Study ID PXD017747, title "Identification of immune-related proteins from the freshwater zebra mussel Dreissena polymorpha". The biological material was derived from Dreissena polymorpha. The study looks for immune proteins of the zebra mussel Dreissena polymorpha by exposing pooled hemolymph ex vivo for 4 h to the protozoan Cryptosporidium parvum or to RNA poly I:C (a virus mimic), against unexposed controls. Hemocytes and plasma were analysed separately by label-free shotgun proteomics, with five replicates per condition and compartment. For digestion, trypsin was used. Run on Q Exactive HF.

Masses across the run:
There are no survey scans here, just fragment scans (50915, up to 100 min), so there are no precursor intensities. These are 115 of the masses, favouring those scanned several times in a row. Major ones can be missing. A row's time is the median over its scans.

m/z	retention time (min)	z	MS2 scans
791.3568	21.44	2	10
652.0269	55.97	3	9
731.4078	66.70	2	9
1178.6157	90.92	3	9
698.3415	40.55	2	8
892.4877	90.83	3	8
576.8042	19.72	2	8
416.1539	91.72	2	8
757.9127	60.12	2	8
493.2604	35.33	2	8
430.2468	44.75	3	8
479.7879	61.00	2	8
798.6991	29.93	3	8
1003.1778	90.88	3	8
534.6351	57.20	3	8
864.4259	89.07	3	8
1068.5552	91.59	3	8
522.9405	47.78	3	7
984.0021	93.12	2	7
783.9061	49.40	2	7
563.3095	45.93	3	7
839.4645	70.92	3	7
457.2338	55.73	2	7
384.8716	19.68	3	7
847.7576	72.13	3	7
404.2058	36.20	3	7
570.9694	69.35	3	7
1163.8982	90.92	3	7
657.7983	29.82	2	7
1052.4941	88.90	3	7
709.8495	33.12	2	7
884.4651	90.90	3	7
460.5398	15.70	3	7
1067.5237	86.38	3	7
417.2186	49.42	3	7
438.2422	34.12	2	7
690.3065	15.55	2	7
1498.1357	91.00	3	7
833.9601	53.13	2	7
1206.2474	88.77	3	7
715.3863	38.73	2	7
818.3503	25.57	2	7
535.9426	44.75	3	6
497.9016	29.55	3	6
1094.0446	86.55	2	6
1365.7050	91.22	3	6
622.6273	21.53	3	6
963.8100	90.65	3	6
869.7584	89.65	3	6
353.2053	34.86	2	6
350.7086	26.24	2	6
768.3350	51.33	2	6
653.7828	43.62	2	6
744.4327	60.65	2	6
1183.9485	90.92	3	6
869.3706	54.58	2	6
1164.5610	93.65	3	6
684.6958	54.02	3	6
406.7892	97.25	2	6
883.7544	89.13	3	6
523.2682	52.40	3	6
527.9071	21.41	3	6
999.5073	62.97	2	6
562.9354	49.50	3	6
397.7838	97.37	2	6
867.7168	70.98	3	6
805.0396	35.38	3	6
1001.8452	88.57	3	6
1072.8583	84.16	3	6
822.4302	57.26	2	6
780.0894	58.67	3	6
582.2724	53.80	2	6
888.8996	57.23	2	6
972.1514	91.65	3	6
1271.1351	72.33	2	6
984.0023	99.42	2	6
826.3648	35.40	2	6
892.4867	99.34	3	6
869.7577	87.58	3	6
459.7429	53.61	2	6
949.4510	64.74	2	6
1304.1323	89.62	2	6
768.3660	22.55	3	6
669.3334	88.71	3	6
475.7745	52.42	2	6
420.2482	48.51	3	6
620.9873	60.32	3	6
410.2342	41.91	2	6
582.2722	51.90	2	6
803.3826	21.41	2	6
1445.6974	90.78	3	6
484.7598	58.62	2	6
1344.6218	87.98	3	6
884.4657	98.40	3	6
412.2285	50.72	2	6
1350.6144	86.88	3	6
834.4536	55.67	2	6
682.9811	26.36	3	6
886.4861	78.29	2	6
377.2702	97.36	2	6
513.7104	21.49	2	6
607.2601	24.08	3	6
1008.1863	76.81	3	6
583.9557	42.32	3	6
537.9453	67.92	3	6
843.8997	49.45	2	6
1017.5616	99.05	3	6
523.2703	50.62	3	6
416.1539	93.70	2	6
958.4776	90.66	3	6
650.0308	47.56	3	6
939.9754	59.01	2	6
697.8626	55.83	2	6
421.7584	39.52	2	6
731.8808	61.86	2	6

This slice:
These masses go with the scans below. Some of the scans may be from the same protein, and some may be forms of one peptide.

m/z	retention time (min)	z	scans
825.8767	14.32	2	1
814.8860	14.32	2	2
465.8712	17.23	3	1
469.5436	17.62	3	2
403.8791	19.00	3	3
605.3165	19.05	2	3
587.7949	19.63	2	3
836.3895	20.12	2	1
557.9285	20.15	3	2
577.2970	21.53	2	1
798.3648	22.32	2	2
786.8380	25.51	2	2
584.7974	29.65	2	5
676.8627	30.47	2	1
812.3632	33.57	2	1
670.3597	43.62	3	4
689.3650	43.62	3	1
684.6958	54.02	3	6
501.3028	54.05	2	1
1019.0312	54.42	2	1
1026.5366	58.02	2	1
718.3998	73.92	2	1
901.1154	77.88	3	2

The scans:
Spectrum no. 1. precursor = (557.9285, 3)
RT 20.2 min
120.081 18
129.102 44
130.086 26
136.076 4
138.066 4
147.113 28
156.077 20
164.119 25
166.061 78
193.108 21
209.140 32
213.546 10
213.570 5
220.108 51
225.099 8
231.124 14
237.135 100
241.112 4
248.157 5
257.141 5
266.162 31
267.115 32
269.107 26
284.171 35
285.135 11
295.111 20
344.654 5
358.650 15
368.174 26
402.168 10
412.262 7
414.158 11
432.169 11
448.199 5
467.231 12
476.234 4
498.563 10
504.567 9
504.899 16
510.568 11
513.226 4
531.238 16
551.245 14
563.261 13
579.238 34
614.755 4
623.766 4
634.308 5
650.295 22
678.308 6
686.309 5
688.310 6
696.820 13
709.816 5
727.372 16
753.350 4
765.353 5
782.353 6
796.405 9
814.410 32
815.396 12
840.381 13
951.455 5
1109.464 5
Proposed peptide: no confident match

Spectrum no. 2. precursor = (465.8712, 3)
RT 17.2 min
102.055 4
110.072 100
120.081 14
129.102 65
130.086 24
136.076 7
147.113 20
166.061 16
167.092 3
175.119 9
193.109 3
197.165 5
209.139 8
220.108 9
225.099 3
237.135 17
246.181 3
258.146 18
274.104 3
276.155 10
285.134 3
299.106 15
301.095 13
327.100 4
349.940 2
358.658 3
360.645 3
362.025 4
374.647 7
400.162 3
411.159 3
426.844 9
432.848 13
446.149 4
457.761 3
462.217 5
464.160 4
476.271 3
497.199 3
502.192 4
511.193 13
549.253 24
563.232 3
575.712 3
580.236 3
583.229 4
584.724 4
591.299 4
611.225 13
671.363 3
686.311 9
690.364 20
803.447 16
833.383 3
Proposed peptide: VHM(diox)YFHSGEEK - good
Fragment ions: 102.055 is imm E; 110.072 is imm H; 120.081 is imm F; 129.102 is y1-H2O+; 130.086 is y1-NH3+; 136.076 is imm Y; 147.113 is y1+; 209.139 is a2+; 225.099 is int(HS); 237.135 is b2+; 258.146 is y2-H2O+; 274.104 is int(SGE); 276.155 is y2+; 285.134 is int(FH); 299.106 is int(M(diox)Y-CO); 301.095 is int(HM(diox)); 327.100 is int(M(diox)Y); 400.162 is b3+; 432.848 is y10+++; 462.217 is y4+; 464.160 is int(HM(diox)Y); 549.253 is y5+; 563.232 is b4+; 580.236 is y9++; 611.225 is int(HM(diox)YF); 686.311 is y6+; 833.383 is y7+

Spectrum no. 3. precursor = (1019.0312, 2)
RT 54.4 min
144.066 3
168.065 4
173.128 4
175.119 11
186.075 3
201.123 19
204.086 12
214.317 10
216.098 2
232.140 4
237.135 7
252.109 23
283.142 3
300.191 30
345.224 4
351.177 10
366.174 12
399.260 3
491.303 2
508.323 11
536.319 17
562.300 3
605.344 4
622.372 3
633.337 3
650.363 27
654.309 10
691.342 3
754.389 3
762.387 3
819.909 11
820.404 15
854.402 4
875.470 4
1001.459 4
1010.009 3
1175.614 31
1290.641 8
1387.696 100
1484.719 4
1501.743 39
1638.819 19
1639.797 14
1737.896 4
Proposed peptide: SIVVHNPDGSK(fo)LSC(cam)AVIGR - fair; else SIVVHNPDGS(fo)KLSC(cam)AVIGR - speculative
The site of the modification is ambiguous.
Fragment ions under the best match: 173.128 is a2+; 175.119 is y1+; 201.123 is b2+; 232.140 is y2+; 237.135 is int(VH); 252.109 is int(HN); 300.191 is b3+; 345.224 is y3+; 351.177 is int(VHN); 399.260 is b4+; 508.323 is a5+; 536.319 is b5+; 633.337 is b6-NH3+; 650.363 is b6+; 762.387 is y7+; 819.909 is y15++; 820.404 is y15++ isotope; 875.470 is y8+; 1175.614 is y11+; 1290.641 is y12+; 1387.696 is y13+; 1484.719 is y14-NH3+; 1501.743 is y14+; 1638.819 is y15+

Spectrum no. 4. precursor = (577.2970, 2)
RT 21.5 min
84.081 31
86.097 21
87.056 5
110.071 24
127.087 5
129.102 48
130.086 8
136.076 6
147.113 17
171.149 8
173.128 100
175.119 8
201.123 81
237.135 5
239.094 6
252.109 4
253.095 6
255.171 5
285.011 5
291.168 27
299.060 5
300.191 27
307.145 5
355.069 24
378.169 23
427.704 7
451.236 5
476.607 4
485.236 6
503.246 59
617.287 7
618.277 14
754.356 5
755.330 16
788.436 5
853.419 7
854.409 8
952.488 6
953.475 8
Proposed peptide: SIVVHN(deam)PDGSK - firm
Fragment ions: 84.081 is imm K-NH3; 86.097 is imm L/I; 110.071 is imm H; 129.102 is y1-H2O+; 130.086 is y1-NH3+; 147.113 is y1+; 173.128 is a2+; 201.123 is b2+; 237.135 is int(VH); 253.095 is int(HN(deam)); 291.168 is y3+; 300.191 is b3+; 378.169 is y7++; 427.704 is y8++; 485.236 is y5-H2O+; 503.246 is y5+; 618.277 is y6+; 755.330 is y7+; 854.409 is y8+; 953.475 is y9+

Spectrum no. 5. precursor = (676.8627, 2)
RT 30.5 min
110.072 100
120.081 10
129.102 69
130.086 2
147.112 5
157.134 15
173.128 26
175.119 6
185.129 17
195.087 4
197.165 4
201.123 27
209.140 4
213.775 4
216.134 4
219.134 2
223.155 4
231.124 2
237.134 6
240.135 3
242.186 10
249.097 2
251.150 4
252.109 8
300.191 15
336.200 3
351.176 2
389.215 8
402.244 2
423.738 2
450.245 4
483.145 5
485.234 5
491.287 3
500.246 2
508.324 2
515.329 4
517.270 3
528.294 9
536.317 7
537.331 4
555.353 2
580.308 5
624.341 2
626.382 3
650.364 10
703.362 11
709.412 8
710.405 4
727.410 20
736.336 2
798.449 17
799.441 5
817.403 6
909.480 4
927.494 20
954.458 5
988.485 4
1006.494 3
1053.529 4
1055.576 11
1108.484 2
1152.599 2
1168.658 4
Relative to scan 4, the neutral mass is about 199.13 Da heavier. The peaks in common include scan 4's b2+ and b3+. Shifted by that mass: that scan's y6+ to 817.403 (y8+ here), y7+ to 954.458 (y9+ here), y8+ to 1053.529 (y10+ here), y9+ to 1152.599 (y11+ here).
Proposed peptide: SIVVHNPDGSKLS - firm
Fragment ions: 110.072 is imm H; 173.128 is a2+; 201.123 is b2+; 219.134 is y2+; 300.191 is b3+; 336.200 is int(VVH); 351.176 is int(VHN); 450.245 is int(VVHN); 485.234 is int(PDGSK); 491.287 is y5+; 508.324 is a5+; 536.317 is b5+; 624.341 is b12++; 650.364 is b6+; 703.362 is y7+; 817.403 is y8+; 954.458 is y9+; 988.485 is b10-H2O+; 1006.494 is b10+; 1053.529 is y10+; 1152.599 is y11+

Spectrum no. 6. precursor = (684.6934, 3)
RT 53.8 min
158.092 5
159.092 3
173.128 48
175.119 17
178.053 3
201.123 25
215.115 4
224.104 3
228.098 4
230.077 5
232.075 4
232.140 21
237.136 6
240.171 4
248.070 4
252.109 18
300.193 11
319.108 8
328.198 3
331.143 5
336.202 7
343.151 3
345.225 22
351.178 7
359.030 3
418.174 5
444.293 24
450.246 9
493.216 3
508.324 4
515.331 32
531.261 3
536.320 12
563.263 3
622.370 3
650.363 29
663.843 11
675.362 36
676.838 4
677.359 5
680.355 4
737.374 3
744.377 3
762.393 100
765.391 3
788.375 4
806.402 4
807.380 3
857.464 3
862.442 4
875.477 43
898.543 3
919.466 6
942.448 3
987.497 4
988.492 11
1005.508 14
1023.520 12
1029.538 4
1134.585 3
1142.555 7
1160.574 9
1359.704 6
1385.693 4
Against scan 5, this peptide measures about 699.35 Da heavier. The peaks in common include that scan's b2+, b3+, b5+ and b6+.
Proposed peptide: SIVVHNPDGSK(carb)LSC(cam)AVIGR - good
Fragment ions: 158.092 is y1-NH3+; 173.128 is a2+; 175.119 is y1+; 201.123 is b2+; 215.115 is y2-NH3+; 232.075 is int(C(cam)A); 232.140 is y2+; 237.136 is int(VH); 248.070 is int(SC(cam)); 252.109 is int(HN); 300.193 is b3+; 319.108 is int(SC(cam)A); 328.198 is y3-NH3+; 331.143 is int(C(cam)AV); 336.202 is int(VVH); 345.225 is y3+; 351.178 is int(VHN); 418.174 is int(SC(cam)AV); 444.293 is y4+; 450.246 is int(VVHN); 508.324 is a5+; 515.331 is y5+; 536.320 is b5+; 622.370 is a6+; 650.363 is b6+; 675.362 is y6+; 680.355 is b13-H2O++; 744.377 is y7-H2O+; 762.393 is y7+; 857.464 is y8-H2O+; 862.442 is b8+; 875.477 is y8+; 919.466 is b9+; 988.492 is b10-H2O+; 1160.574 is b11-NH3+; 1359.704 is b13-H2O+; 1385.693 is y13-NH3+

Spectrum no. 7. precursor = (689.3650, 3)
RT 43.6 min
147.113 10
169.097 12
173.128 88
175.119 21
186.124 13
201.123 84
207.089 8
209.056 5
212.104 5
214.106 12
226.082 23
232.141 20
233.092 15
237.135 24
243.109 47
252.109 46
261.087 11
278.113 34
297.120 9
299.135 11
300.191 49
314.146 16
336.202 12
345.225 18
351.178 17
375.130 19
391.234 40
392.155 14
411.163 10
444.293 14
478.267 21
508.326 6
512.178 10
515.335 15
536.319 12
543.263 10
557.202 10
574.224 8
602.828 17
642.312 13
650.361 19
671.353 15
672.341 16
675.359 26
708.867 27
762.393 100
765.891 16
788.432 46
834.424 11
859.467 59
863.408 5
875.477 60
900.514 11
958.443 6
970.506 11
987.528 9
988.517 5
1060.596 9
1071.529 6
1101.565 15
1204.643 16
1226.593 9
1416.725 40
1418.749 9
Relative to scan 6, the neutral mass is about 14.01 Da heavier. Recurring here: that scan's y1+, y2+, y3+, y4+, y5+, y6+, y7+ and y8+.
Proposed peptide: SIVVHNPDGSK(cam)LSC(cam)AVIGR - good
Fragment ions: 173.128 is a2+; 175.119 is y1+; 201.123 is b2+; 212.104 is int(NP); 232.141 is y2+; 237.135 is int(VH); 252.109 is int(HN); 300.191 is b3+; 336.202 is int(VVH); 345.225 is y3+; 351.178 is int(VHN); 444.293 is y4+; 508.326 is a5+; 515.335 is y5+; 536.319 is b5+; 602.828 is y11++; 650.361 is b6+; 675.359 is y6+; 708.867 is y13++; 762.393 is y7+; 765.891 is y14++; 834.424 is y15++; 875.477 is y8+; 1060.596 is y9+; 1204.643 is y11+; 1416.725 is y13+

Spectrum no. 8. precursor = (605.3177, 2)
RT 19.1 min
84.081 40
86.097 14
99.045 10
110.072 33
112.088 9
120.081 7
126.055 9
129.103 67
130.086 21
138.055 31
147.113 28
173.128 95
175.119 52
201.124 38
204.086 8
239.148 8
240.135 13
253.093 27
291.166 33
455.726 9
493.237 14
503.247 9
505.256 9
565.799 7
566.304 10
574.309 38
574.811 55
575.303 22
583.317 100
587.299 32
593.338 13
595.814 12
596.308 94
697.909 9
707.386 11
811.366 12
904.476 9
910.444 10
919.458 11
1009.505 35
Compared with scan 4, this peptide measures about 56.04 Da heavier. Recurring here: scan 4's b2+, y1+, y3+ and y5+. Moved by the same mass, divided by the ion's charge: scan 4's y7+ to 811.366, y8+ to 910.444, y8++ to 455.726, y9+ to 1009.505.
Proposed peptide: SIVVH(cam)NPDGSK - good
Fragment ions: 84.081 is imm K-NH3; 86.097 is imm L/I; 110.072 is imm H; 129.103 is y1-H2O+; 130.086 is y1-NH3+; 147.113 is y1+; 173.128 is a2+; 201.124 is b2+; 291.166 is y3+; 455.726 is y8++; 503.247 is y5+; 505.256 is y9++; 593.338 is b5+; 596.308 is parent-H2O++; 707.386 is b6+; 811.366 is y7+; 910.444 is y8+; 919.458 is b8+; 1009.505 is y9+

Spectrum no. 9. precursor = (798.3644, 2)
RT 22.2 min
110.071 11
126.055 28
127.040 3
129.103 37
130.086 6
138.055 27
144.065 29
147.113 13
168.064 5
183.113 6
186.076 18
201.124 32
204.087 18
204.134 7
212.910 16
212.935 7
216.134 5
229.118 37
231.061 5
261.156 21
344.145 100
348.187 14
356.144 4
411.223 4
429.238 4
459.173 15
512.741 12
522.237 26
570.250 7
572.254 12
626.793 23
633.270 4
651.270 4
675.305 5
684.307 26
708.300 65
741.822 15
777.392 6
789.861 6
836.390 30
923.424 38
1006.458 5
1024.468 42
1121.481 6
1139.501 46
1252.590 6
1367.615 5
Proposed peptide: LDDLDTSKGEC(pam)SGGK - good
Fragment ions: 129.103 is y1-H2O+; 130.086 is y1-NH3+; 147.113 is y1+; 201.124 is a2+; 204.134 is y2+; 216.134 is int(SK); 229.118 is b2+; 231.061 is int(DD); 261.156 is y3+; 344.145 is b3+; 348.187 is y4+; 459.173 is int(DDLD); 512.741 is y10++; 522.237 is y5+; 570.250 is y11++; 572.254 is b5+; 626.793 is y12++; 633.270 is y6-H2O+; 651.270 is y6+; 675.305 is y13-H2O++; 684.307 is y13++; 708.300 is y7+; 741.822 is y14++; 789.861 is parent-NH3++; 836.390 is y8+; 923.424 is y9+; 1006.458 is y10-H2O+; 1024.468 is y10+; 1121.481 is y11-H2O+; 1139.501 is y11+; 1252.590 is y12+; 1367.615 is y13+

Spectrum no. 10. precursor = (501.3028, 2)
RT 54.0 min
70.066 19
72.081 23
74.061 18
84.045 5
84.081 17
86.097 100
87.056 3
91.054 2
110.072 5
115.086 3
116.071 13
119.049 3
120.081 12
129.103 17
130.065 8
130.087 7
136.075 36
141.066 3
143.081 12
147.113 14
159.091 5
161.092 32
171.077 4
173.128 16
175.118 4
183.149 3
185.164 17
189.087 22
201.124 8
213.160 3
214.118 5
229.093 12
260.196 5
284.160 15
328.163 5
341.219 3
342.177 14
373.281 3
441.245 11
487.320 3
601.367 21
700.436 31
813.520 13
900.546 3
Proposed peptide: TSLVNNLIK - firm
Fragment ions: 72.081 is imm V; 74.061 is a1+; 84.081 is imm K-NH3; 86.097 is imm L/I; 87.056 is imm N; 129.103 is y1-H2O+; 130.087 is y1-NH3+; 147.113 is y1+; 161.092 is a2+; 171.077 is b2-H2O+; 173.128 is int(SL-CO); 185.164 is int(LV-CO); 189.087 is b2+; 201.124 is int(SL); 213.160 is int(LV); 214.118 is int(VN); 229.093 is int(NN); 260.196 is y2+; 284.160 is b3-H2O+; 328.163 is int(VNN); 341.219 is int(NLI); 342.177 is int(NNL); 373.281 is y3+; 441.245 is int(LVNN); 487.320 is y4+; 601.367 is y5+; 700.436 is y6+; 813.520 is y7+; 900.546 is y8+

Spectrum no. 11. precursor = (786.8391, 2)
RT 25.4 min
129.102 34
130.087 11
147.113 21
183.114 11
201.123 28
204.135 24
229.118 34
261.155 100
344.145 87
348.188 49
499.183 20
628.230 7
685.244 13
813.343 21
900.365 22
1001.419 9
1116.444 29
Against scan 9, the neutral mass is about 23.05 Da lighter. Shared peaks include that scan's b2+, b3+, y1+, y2+, y3+ and y4+. Shifted by that mass: that scan's y5+ to 499.183, y6+ to 628.230, y7+ to 685.244, y8+ to 813.343, y9+ to 900.365.
Proposed peptide: LDDLDTSKGEC(triox)SGGK - good
Fragment ions: 129.102 is y1-H2O+; 130.087 is y1-NH3+; 147.113 is y1+; 201.123 is a2+; 204.135 is y2+; 229.118 is b2+; 261.155 is y3+; 344.145 is b3+; 348.188 is y4+; 499.183 is y5+; 628.230 is y6+; 685.244 is y7+; 813.343 is y8+; 900.365 is y9+; 1001.419 is y10+; 1116.444 is y11+

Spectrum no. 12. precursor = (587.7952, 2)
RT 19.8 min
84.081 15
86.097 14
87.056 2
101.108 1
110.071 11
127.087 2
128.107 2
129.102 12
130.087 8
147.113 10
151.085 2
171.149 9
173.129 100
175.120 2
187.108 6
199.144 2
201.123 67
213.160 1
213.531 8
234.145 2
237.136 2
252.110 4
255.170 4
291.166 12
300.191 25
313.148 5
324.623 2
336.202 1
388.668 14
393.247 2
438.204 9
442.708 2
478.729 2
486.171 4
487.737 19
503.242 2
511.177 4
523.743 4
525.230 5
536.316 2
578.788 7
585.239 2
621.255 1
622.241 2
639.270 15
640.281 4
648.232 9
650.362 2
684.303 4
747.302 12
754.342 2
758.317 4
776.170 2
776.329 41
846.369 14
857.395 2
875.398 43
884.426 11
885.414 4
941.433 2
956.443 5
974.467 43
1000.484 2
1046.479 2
Against scan 8, the neutral mass is about 35.04 Da lighter. Recurring here: scan 8's b2+, y1+ and y3+. Shifted by that mass, divided by the ion's charge: that scan's b8+ to 884.426, y7+ to 776.329, y8+ to 875.398, y8++ to 438.204, y9+ to 974.467.
Proposed peptide: SIVVHNPDGSK with a sodium ion in place of a proton (+21.982 Da) (unlocalised) - good
Fragment ions: 84.081 is imm K-NH3; 86.097 is imm L/I; 87.056 is imm N; 101.108 is imm K; 110.071 is imm H; 129.102 is y1-H2O+; 130.087 is y1-NH3+; 147.113 is y1+; 171.149 is int(VV-CO); 173.129 is a2+; 199.144 is int(VV); 201.123 is b2+; 213.160 is int(IV); 234.145 is y2+; 237.136 is int(VH); 252.110 is int(HN); 291.166 is y3+; 300.191 is b3+; 336.202 is int(VVH); 388.668 is y7++; 438.204 is y8++; 478.729 is y9-H2O++; 486.171 is int(HNPD(na)); 487.737 is y9++; 525.230 is y5+; 536.316 is b5+; 578.788 is parent-H2O++; 621.255 is y6-H2O+; 622.241 is y6-NH3+; 639.270 is y6+; 650.362 is b6+; 758.317 is y7-H2O+; 776.329 is y7+; 857.395 is y8-H2O+; 875.398 is y8+; 884.426 is b8+; 974.467 is y9+

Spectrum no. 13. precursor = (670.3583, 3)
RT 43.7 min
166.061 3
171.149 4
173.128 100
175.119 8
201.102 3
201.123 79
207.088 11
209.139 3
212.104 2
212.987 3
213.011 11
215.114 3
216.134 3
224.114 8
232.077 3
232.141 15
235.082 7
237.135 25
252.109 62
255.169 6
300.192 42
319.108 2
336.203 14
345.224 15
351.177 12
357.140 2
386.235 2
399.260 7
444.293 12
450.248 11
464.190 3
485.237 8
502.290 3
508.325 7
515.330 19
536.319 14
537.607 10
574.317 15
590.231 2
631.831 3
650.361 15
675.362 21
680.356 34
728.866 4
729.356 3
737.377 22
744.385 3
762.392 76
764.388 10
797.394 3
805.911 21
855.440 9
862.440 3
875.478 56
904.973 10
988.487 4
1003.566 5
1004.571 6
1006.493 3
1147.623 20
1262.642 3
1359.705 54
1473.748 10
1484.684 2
Against scan 7, this peptide measures about 57.02 Da lighter. Recurring here: that scan's y1+, y2+, y3+, y4+, y5+, y6+, y7+ and y8+. Moved by the same mass, divided by the ion's charge: scan 7's y9+ to 1003.566, y11+ to 1147.623, y11++ to 574.317, y13+ to 1359.705, y13++ to 680.356.
Proposed peptide: SIVVHNPDGSKLSC(cam)AVIGR - firm
Fragment ions: 173.128 is a2+; 175.119 is y1+; 201.123 is b2+; 209.139 is int(VH-CO); 212.104 is int(NP); 215.114 is y2-NH3+; 216.134 is int(SK); 224.114 is int(HN-CO); 232.077 is int(C(cam)A); 232.141 is y2+; 237.135 is int(VH); 252.109 is int(HN); 300.192 is b3+; 319.108 is int(SC(cam)A); 336.203 is int(VVH); 345.224 is y3+; 351.177 is int(VHN); 357.140 is int(PDGS); 399.260 is b4+; 444.293 is y4+; 450.248 is int(VVHN); 464.190 is int(HNPD); 485.237 is int(PDGSK); 502.290 is y9++; 508.325 is a5+; 515.330 is y5+; 536.319 is b5+; 574.317 is y11++; 631.831 is y12++; 650.361 is b6+; 675.362 is y6+; 680.356 is y13++; 728.866 is y14-NH3++; 737.377 is y14++; 744.385 is y7-H2O+; 762.392 is y7+; 797.394 is y15-NH3++; 805.911 is y15++; 855.440 is y16++; 862.440 is b8+; 875.478 is y8+; 904.973 is y17++; 988.487 is b10-H2O+; 1003.566 is y9+; 1004.571 is y9+ isotope; 1006.493 is b10+; 1147.623 is y11+; 1262.642 is y12+; 1359.705 is y13+; 1473.748 is y14+

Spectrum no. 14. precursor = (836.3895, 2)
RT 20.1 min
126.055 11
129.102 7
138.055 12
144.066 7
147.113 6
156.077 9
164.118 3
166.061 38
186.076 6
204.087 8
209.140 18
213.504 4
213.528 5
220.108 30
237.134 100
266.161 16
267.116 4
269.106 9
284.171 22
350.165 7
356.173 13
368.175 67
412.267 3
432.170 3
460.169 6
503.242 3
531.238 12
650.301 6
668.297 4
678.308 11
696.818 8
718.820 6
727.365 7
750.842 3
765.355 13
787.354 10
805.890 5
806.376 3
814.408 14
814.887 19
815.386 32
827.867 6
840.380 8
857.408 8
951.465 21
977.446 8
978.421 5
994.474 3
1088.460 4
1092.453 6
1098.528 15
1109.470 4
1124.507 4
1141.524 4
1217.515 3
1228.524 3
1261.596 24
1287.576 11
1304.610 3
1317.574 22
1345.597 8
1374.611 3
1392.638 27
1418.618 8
Proposed peptide: VHMYFHSGEEK(carb)HK - tentative
Fragment ions: 129.102 is y1-H2O+; 147.113 is y1+; 209.140 is a2+; 237.134 is b2+; 266.161 is y2-H2O+; 269.106 is int(HM); 284.171 is y2+; 350.165 is b3-H2O+; 368.175 is b3+; 432.170 is int(HMY); 503.242 is a4+; 531.238 is b4+; 678.308 is b5+; 827.867 is parent-NH3++; 840.380 is y7-NH3+; 857.408 is y7+; 977.446 is y8-NH3+; 994.474 is y8+; 1088.460 is b9+; 1124.507 is y9-NH3+; 1141.524 is y9+; 1217.515 is b10+; 1287.576 is y10-NH3+; 1304.610 is y10+; 1418.618 is y11-NH3+

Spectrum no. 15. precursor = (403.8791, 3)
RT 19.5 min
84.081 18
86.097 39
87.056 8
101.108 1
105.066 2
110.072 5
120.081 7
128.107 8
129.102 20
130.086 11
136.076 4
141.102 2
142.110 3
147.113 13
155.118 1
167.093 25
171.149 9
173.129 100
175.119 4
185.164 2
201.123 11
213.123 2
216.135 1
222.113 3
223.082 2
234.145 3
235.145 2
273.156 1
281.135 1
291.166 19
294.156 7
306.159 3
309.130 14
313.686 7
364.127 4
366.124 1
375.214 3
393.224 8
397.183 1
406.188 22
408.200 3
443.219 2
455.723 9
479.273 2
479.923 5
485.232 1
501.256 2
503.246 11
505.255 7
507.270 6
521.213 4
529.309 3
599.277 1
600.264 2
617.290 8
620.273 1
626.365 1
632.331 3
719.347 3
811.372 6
The same neutral mass as scan 8, in a different charge state and at about the same time. Recurring here: scan 8's b2+, y1+, y3+, y5+, y7+, y8++ and y9++.
Proposed peptide: SIVVH(cam)NPDGSK - good
Fragment ions: 84.081 is imm K-NH3; 86.097 is imm L/I; 87.056 is imm N; 101.108 is imm K; 110.072 is imm H; 129.102 is y1-H2O+; 130.086 is y1-NH3+; 147.113 is y1+; 173.129 is a2+; 201.123 is b2+; 216.135 is y2-H2O+; 234.145 is y2+; 273.156 is y3-H2O+; 281.135 is int(H(cam)N-CO); 291.166 is y3+; 294.156 is int(VH(cam)); 309.130 is int(H(cam)N); 393.224 is int(VVH(cam)); 397.183 is y7-H2O++; 408.200 is int(VH(cam)N); 455.723 is y8++; 485.232 is y5-H2O+; 503.246 is y5+; 505.255 is y9++; 507.270 is int(VVH(cam)N); 521.213 is int(H(cam)NPD); 599.277 is y6-H2O+; 600.264 is y6-NH3+; 617.290 is y6+; 811.372 is y7+

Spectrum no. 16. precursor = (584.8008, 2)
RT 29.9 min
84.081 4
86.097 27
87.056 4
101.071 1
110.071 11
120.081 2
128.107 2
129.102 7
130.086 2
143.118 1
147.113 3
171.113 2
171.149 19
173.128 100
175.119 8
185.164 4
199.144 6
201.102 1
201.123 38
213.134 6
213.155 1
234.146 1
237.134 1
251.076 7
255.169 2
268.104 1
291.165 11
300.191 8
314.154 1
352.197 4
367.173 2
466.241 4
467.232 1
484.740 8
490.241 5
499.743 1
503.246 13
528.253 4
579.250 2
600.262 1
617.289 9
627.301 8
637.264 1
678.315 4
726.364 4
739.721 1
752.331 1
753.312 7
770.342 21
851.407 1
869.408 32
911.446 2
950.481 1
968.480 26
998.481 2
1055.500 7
Against scan 15, this peptide measures about 41.03 Da lighter. Recurring here: that scan's b2+, y1+, y2+, y3+, y5+ and y6+. Moved by the same mass, divided by the ion's charge: scan 15's y7+ to 770.342, y9++ to 484.740.
Proposed peptide: SIVVH(ox)NPDGSK - good
Fragment ions: 84.081 is imm K-NH3; 86.097 is imm L/I; 87.056 is imm N; 110.071 is imm H; 129.102 is y1-H2O+; 130.086 is y1-NH3+; 147.113 is y1+; 171.149 is int(VV-CO); 173.128 is a2+; 199.144 is int(VV); 201.123 is b2+; 234.146 is y2+; 268.104 is int(H(ox)N); 291.165 is y3+; 300.191 is b3+; 352.197 is int(VVH(ox)); 367.173 is int(VH(ox)N); 466.241 is int(VVH(ox)N); 484.740 is y9++; 503.246 is y5+; 600.262 is y6-NH3+; 617.289 is y6+; 752.331 is y7-H2O+; 753.312 is y7-NH3+; 770.342 is y7+; 851.407 is y8-H2O+; 869.408 is y8+; 968.480 is y9+

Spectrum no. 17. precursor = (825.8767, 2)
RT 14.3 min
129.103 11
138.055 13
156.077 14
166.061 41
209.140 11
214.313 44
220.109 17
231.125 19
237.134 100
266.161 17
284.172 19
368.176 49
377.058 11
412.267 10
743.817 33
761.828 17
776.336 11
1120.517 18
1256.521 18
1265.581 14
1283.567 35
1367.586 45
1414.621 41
Proposed peptide: VHMYFHSGEEKHK plus a sodium ion in place of a proton (+21.982 Da), site not determined - good
Fragment ions: 129.103 is y1-H2O+; 209.140 is a2+; 237.134 is b2+; 266.161 is y2-H2O+; 284.172 is y2+; 368.176 is b3+; 412.267 is y3+; 743.817 is b12-H2O++; 776.336 is y12++; 1120.517 is y9+; 1367.586 is b11+; 1414.621 is y11+

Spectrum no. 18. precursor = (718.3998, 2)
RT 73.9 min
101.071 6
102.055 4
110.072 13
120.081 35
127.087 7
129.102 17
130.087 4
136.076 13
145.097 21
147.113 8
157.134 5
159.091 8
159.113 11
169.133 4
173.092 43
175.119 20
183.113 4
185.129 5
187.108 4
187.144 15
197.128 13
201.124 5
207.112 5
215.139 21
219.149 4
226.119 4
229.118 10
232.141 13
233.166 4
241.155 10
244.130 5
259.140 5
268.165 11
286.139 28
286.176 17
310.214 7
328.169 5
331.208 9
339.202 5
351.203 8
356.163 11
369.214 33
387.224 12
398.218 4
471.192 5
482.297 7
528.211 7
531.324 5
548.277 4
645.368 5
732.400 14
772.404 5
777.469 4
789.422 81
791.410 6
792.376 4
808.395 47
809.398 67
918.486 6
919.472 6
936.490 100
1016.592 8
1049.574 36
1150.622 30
Proposed peptide: TALTLFGSNSIVGR - firm
Fragment ions: 120.081 is imm F; 145.097 is a2+; 157.134 is int(AL-CO); 173.092 is b2+; 175.119 is y1+; 183.113 is int(SI-H2O); 185.129 is int(AL); 187.144 is int(LT-CO); 197.128 is int(LT-H2O); 201.124 is int(SI); 215.139 is int(LT); 232.141 is y2+; 268.165 is b3-H2O+; 286.176 is b3+; 331.208 is y3+; 369.214 is b4-H2O+; 387.224 is b4+; 482.297 is b5-H2O+; 531.324 is y5+; 645.368 is y6+; 732.400 is y7+; 789.422 is y8+; 918.486 is y9-H2O+; 919.472 is y9-NH3+; 936.490 is y9+; 1049.574 is y10+; 1150.622 is y11+

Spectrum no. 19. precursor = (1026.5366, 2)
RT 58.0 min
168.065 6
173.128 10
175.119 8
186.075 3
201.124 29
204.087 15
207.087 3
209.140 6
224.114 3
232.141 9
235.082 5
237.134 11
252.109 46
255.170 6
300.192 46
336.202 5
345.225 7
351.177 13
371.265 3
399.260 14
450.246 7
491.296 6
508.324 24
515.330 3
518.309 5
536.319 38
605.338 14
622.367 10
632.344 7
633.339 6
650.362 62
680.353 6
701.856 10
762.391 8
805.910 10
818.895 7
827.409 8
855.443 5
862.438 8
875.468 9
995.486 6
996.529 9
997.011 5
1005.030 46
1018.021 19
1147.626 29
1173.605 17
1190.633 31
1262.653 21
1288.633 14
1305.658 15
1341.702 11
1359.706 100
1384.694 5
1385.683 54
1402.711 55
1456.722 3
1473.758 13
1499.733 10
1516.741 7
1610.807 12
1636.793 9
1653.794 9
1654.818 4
Same neutral mass as scan 6, at another charge, but 4 min later. Recurring here: that scan's b5+, b6+, b8+, y1+, y2+, y3+, y5+ and y7+.
Proposed peptide: SIVVHNPDGSK(carb)LSC(cam)AVIGR - fair
Fragment ions: 173.128 is a2+; 175.119 is y1+; 201.124 is b2+; 209.140 is int(VH-CO); 224.114 is int(HN-CO); 232.141 is y2+; 237.134 is int(VH); 252.109 is int(HN); 300.192 is b3+; 336.202 is int(VVH); 345.225 is y3+; 351.177 is int(VHN); 371.265 is a4+; 399.260 is b4+; 450.246 is int(VVHN); 508.324 is a5+; 515.330 is y5+; 518.309 is b5-H2O+; 536.319 is b5+; 622.367 is a6+; 633.339 is b6-NH3+; 650.362 is b6+; 680.353 is b13-H2O++; 701.856 is y13++; 762.391 is y7+; 818.895 is y15-NH3++; 827.409 is y15++; 862.438 is b8+; 1018.021 is parent-NH3++; 1173.605 is y11-NH3+; 1190.633 is y11+; 1288.633 is y12-NH3+; 1305.658 is y12+; 1359.706 is b13-H2O+; 1384.694 is y13-H2O+; 1385.683 is y13-NH3+; 1402.711 is y13+; 1499.733 is y14-NH3+; 1516.741 is y14+; 1636.793 is y15-NH3+

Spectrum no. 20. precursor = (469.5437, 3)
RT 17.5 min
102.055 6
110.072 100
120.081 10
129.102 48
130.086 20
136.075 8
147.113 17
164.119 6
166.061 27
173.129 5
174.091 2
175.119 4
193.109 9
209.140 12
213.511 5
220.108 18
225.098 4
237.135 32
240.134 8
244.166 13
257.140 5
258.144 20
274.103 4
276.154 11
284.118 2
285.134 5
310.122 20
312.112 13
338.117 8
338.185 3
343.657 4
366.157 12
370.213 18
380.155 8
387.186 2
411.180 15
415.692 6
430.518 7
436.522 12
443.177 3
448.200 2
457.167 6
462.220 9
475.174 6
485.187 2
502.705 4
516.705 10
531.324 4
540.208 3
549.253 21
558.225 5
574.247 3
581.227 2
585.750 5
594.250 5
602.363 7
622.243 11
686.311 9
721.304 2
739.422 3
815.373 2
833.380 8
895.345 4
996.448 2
Proposed peptide: unassigned

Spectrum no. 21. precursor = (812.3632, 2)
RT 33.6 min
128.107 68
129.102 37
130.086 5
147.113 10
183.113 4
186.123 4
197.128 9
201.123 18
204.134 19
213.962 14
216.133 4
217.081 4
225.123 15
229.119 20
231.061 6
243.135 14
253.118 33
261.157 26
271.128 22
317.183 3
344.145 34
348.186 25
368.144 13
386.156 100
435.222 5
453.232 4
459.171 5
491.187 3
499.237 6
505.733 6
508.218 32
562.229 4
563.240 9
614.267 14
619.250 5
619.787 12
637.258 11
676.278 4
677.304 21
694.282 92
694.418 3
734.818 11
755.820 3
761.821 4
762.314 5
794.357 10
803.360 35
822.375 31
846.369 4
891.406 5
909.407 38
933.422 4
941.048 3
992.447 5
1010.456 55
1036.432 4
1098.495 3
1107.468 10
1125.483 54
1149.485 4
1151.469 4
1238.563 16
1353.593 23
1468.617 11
Compared with scan 9, this peptide measures about 28.00 Da heavier. The peaks in common include that scan's y1+, y2+, y3+ and y4+.
Proposed peptide: (ac)-LDDLDTSKGEC(cam)SGGK - good
Fragment ions: 128.107 is a1+; 129.102 is y1-H2O+; 130.086 is y1-NH3+; 147.113 is y1+; 186.123 is y2-H2O+; 201.123 is int(DL-CO); 204.134 is y2+; 216.133 is int(SK); 217.081 is int(DT); 229.119 is int(DL); 231.061 is int(DD); 243.135 is a2+; 253.118 is b2-H2O+; 261.157 is y3+; 271.128 is b2+; 317.183 is int(TSK); 344.145 is int(DDL); 348.186 is y4+; 368.144 is b3-H2O+; 386.156 is b3+; 459.171 is int(DDLD); 491.187 is y5-NH3+; 499.237 is b4+; 505.733 is y10++; 508.218 is y5+; 563.240 is y11++; 614.267 is b5+; 619.250 is y6-H2O+; 619.787 is y12++; 637.258 is y6+; 676.278 is y7-H2O+; 677.304 is y13++; 694.282 is y7+; 734.818 is y14++; 803.360 is parent-H2O++; 822.375 is y8+; 891.406 is y9-H2O+; 909.407 is y9+; 992.447 is y10-H2O+; 1010.456 is y10+; 1098.495 is b10-H2O+; 1107.468 is y11-H2O+; 1125.483 is y11+; 1238.563 is y12+; 1353.593 is y13+; 1468.617 is y14+

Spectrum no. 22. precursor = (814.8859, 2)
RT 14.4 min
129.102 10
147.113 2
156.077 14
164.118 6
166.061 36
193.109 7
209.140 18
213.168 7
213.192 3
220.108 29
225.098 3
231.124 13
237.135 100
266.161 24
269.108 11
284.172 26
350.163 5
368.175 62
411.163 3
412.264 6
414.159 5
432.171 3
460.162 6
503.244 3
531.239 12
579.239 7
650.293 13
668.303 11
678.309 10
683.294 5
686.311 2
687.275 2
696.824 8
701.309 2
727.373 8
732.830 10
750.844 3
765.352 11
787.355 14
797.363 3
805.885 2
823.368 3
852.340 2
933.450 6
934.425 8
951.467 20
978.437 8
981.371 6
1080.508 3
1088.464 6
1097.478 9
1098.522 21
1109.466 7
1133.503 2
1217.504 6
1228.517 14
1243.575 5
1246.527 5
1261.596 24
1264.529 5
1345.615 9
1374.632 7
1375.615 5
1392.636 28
Against scan 17, the neutral mass is about 21.98 Da lighter. Recurring here: scan 17's b2+, b3+, y2+ and y3+. Moved by the same mass, divided by the ion's charge: that scan's y11+ to 1392.636, y12++ to 765.352.
Proposed peptide: VHMYFHSGEEKHK - firm
Fragment ions: 129.102 is y1-H2O+; 147.113 is y1+; 209.140 is a2+; 225.098 is int(HS); 237.135 is b2+; 266.161 is y2-H2O+; 269.108 is int(HM); 284.172 is y2+; 350.163 is b3-H2O+; 368.175 is b3+; 411.163 is int(HSGE); 412.264 is y3+; 432.171 is int(HMY); 503.244 is a4+; 531.239 is b4+; 579.239 is int(HMYF); 678.309 is b5+; 696.824 is y11++; 727.373 is y6+; 732.830 is b12-H2O++; 765.352 is y12++; 797.363 is b6-H2O+; 805.885 is parent-H2O++; 933.450 is y8-H2O+; 951.467 is y8+; 1088.464 is b9+; 1217.504 is b10+; 1243.575 is y10-H2O+; 1261.596 is y10+; 1374.632 is y11-H2O+; 1375.615 is y11-NH3+; 1392.636 is y11+

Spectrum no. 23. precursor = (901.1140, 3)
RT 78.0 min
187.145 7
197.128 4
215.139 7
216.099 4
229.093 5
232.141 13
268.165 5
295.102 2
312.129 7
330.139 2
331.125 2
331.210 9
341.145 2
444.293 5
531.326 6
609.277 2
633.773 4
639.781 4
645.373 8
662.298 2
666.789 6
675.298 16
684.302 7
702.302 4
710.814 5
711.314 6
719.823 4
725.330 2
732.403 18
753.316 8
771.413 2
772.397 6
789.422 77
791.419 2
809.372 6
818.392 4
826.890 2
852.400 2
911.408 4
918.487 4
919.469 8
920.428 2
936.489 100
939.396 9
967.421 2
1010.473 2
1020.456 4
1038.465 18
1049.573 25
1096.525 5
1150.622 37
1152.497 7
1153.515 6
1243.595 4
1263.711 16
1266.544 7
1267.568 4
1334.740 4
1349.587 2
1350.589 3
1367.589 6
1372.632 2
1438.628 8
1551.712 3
Compared with scan 18, this peptide measures about 1265.54 Da heavier. Shared peaks include scan 18's y3+, y5+, y6+, y7+, y8+, y9+, y10+ and y11+. Shifted by that mass: that scan's b2+ to 1438.628 (b14+ here), b3+ to 1551.712 (b15+ here).
Proposed peptide: ADGSVEGHWVNNTALTLFGSNSIVGR - firm
Fragment ions: 187.145 is int(LT-CO); 197.128 is int(LT-H2O); 215.139 is int(LT); 216.099 is a3+; 229.093 is int(NN); 232.141 is y2+; 312.129 is int(NNT-H2O); 330.139 is int(NNT); 331.125 is b4+; 331.210 is y3+; 444.293 is y4+; 531.326 is y5+; 633.773 is b12++; 645.373 is y6+; 675.298 is b13-H2O++; 684.302 is b13++; 710.814 is b14-H2O++; 711.314 is b14-NH3++; 719.823 is b14++; 732.403 is y7+; 753.316 is b8+; 771.413 is y8-H2O+; 772.397 is y8-NH3+; 789.422 is y8+; 826.890 is b16++; 918.487 is y9-H2O+; 919.469 is y9-NH3+; 936.489 is y9+; 939.396 is b9+; 1010.473 is a10+; 1020.456 is b10-H2O+; 1038.465 is b10+; 1049.573 is y10+; 1150.622 is y11+; 1152.497 is b11+; 1263.711 is y12+; 1266.544 is b12+; 1334.740 is y13+; 1349.587 is b13-H2O+; 1350.589 is b13-NH3+; 1367.589 is b13+; 1438.628 is b14+; 1551.712 is b15+

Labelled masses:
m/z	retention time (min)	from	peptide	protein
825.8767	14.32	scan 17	VHMYFHSGEEKHK with a sodium ion in place of a proton (+21.982 Da) (unlocalised)	Superoxide dismutase copper/zinc binding domain-containing protein (A0A9D4JL19)
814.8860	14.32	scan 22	VHMYFHSGEEKHK	Superoxide dismutase copper/zinc binding domain-containing protein (A0A9D4JL19)
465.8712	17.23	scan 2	VHM(diox)YFHSGEEK	Superoxide dismutase copper/zinc binding domain-containing protein (A0A9D4JL19)
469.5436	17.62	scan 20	unlabelled	-
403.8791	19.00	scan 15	SIVVH(cam)NPDGSK	Superoxide dismutase copper/zinc binding domain-containing protein (A0A9D4JL19)
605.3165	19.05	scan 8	SIVVH(cam)NPDGSK	Superoxide dismutase copper/zinc binding domain-containing protein (A0A9D4JL19)
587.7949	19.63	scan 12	SIVVHNPDGSK and a sodium ion in place of a proton (+21.982 Da), position not fixed by the fragments	Superoxide dismutase copper/zinc binding domain-containing protein (A0A9D4JL19)
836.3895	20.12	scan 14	VHMYFHSGEEK(carb)HK (uncertain)	Superoxide dismutase copper/zinc binding domain-containing protein (A0A9D4JL19), if the peptide is right
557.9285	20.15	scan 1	unlabelled	-
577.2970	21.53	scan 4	SIVVHN(deam)PDGSK	Superoxide dismutase copper/zinc binding domain-containing protein (A0A9D4JL19)
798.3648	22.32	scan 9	LDDLDTSKGEC(pam)SGGK	Superoxide dismutase copper/zinc binding domain-containing protein (A0A9D4JL19)
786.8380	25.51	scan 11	LDDLDTSKGEC(triox)SGGK	Superoxide dismutase copper/zinc binding domain-containing protein (A0A9D4JL19)
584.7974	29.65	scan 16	SIVVH(ox)NPDGSK	Superoxide dismutase copper/zinc binding domain-containing protein (A0A9D4JL19)
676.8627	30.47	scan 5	SIVVHNPDGSKLS	Superoxide dismutase copper/zinc binding domain-containing protein (A0A9D4JL19)
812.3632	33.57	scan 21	(ac)-LDDLDTSKGEC(cam)SGGK	Superoxide dismutase copper/zinc binding domain-containing protein (A0A9D4JL19)
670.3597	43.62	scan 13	SIVVHNPDGSKLSC(cam)AVIGR	Superoxide dismutase copper/zinc binding domain-containing protein (A0A9D4JL19)
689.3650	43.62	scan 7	SIVVHNPDGSK(cam)LSC(cam)AVIGR	Superoxide dismutase copper/zinc binding domain-containing protein (A0A9D4JL19)
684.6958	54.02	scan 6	SIVVHNPDGSK(carb)LSC(cam)AVIGR	Superoxide dismutase copper/zinc binding domain-containing protein (A0A9D4JL19)
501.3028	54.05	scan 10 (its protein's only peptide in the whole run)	TSLVNNLIK	non-specific serine/threonine protein kinase (A0A9D4LWA3) (rests on one peptide)
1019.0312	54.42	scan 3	SIVVHNPDGSK(fo)LSC(cam)AVIGR (site uncertain)	Superoxide dismutase copper/zinc binding domain-containing protein (A0A9D4JL19)
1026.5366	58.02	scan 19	SIVVHNPDGSK(carb)LSC(cam)AVIGR (uncertain)	Superoxide dismutase copper/zinc binding domain-containing protein (A0A9D4JL19), if the peptide is right
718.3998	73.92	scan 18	TALTLFGSNSIVGR	Superoxide dismutase copper/zinc binding domain-containing protein (A0A9D4JL19)
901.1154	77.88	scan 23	ADGSVEGHWVNNTALTLFGSNSIVGR	Superoxide dismutase copper/zinc binding domain-containing protein (A0A9D4JL19)

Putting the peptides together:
- Scans 2, 3, 4, 5, 6, 7, 8, 9, 11, 12, 13, 15, 16, 17, 18, 21, 22 and 23: 8 peptides of Superoxide dismutase copper/zinc binding domain-containing protein (DPMN_117744, A0A9D4JL19). These scans cover residues 63-90 and 197-241 of its 268 residues. Scans 14 and 19 may belong here too.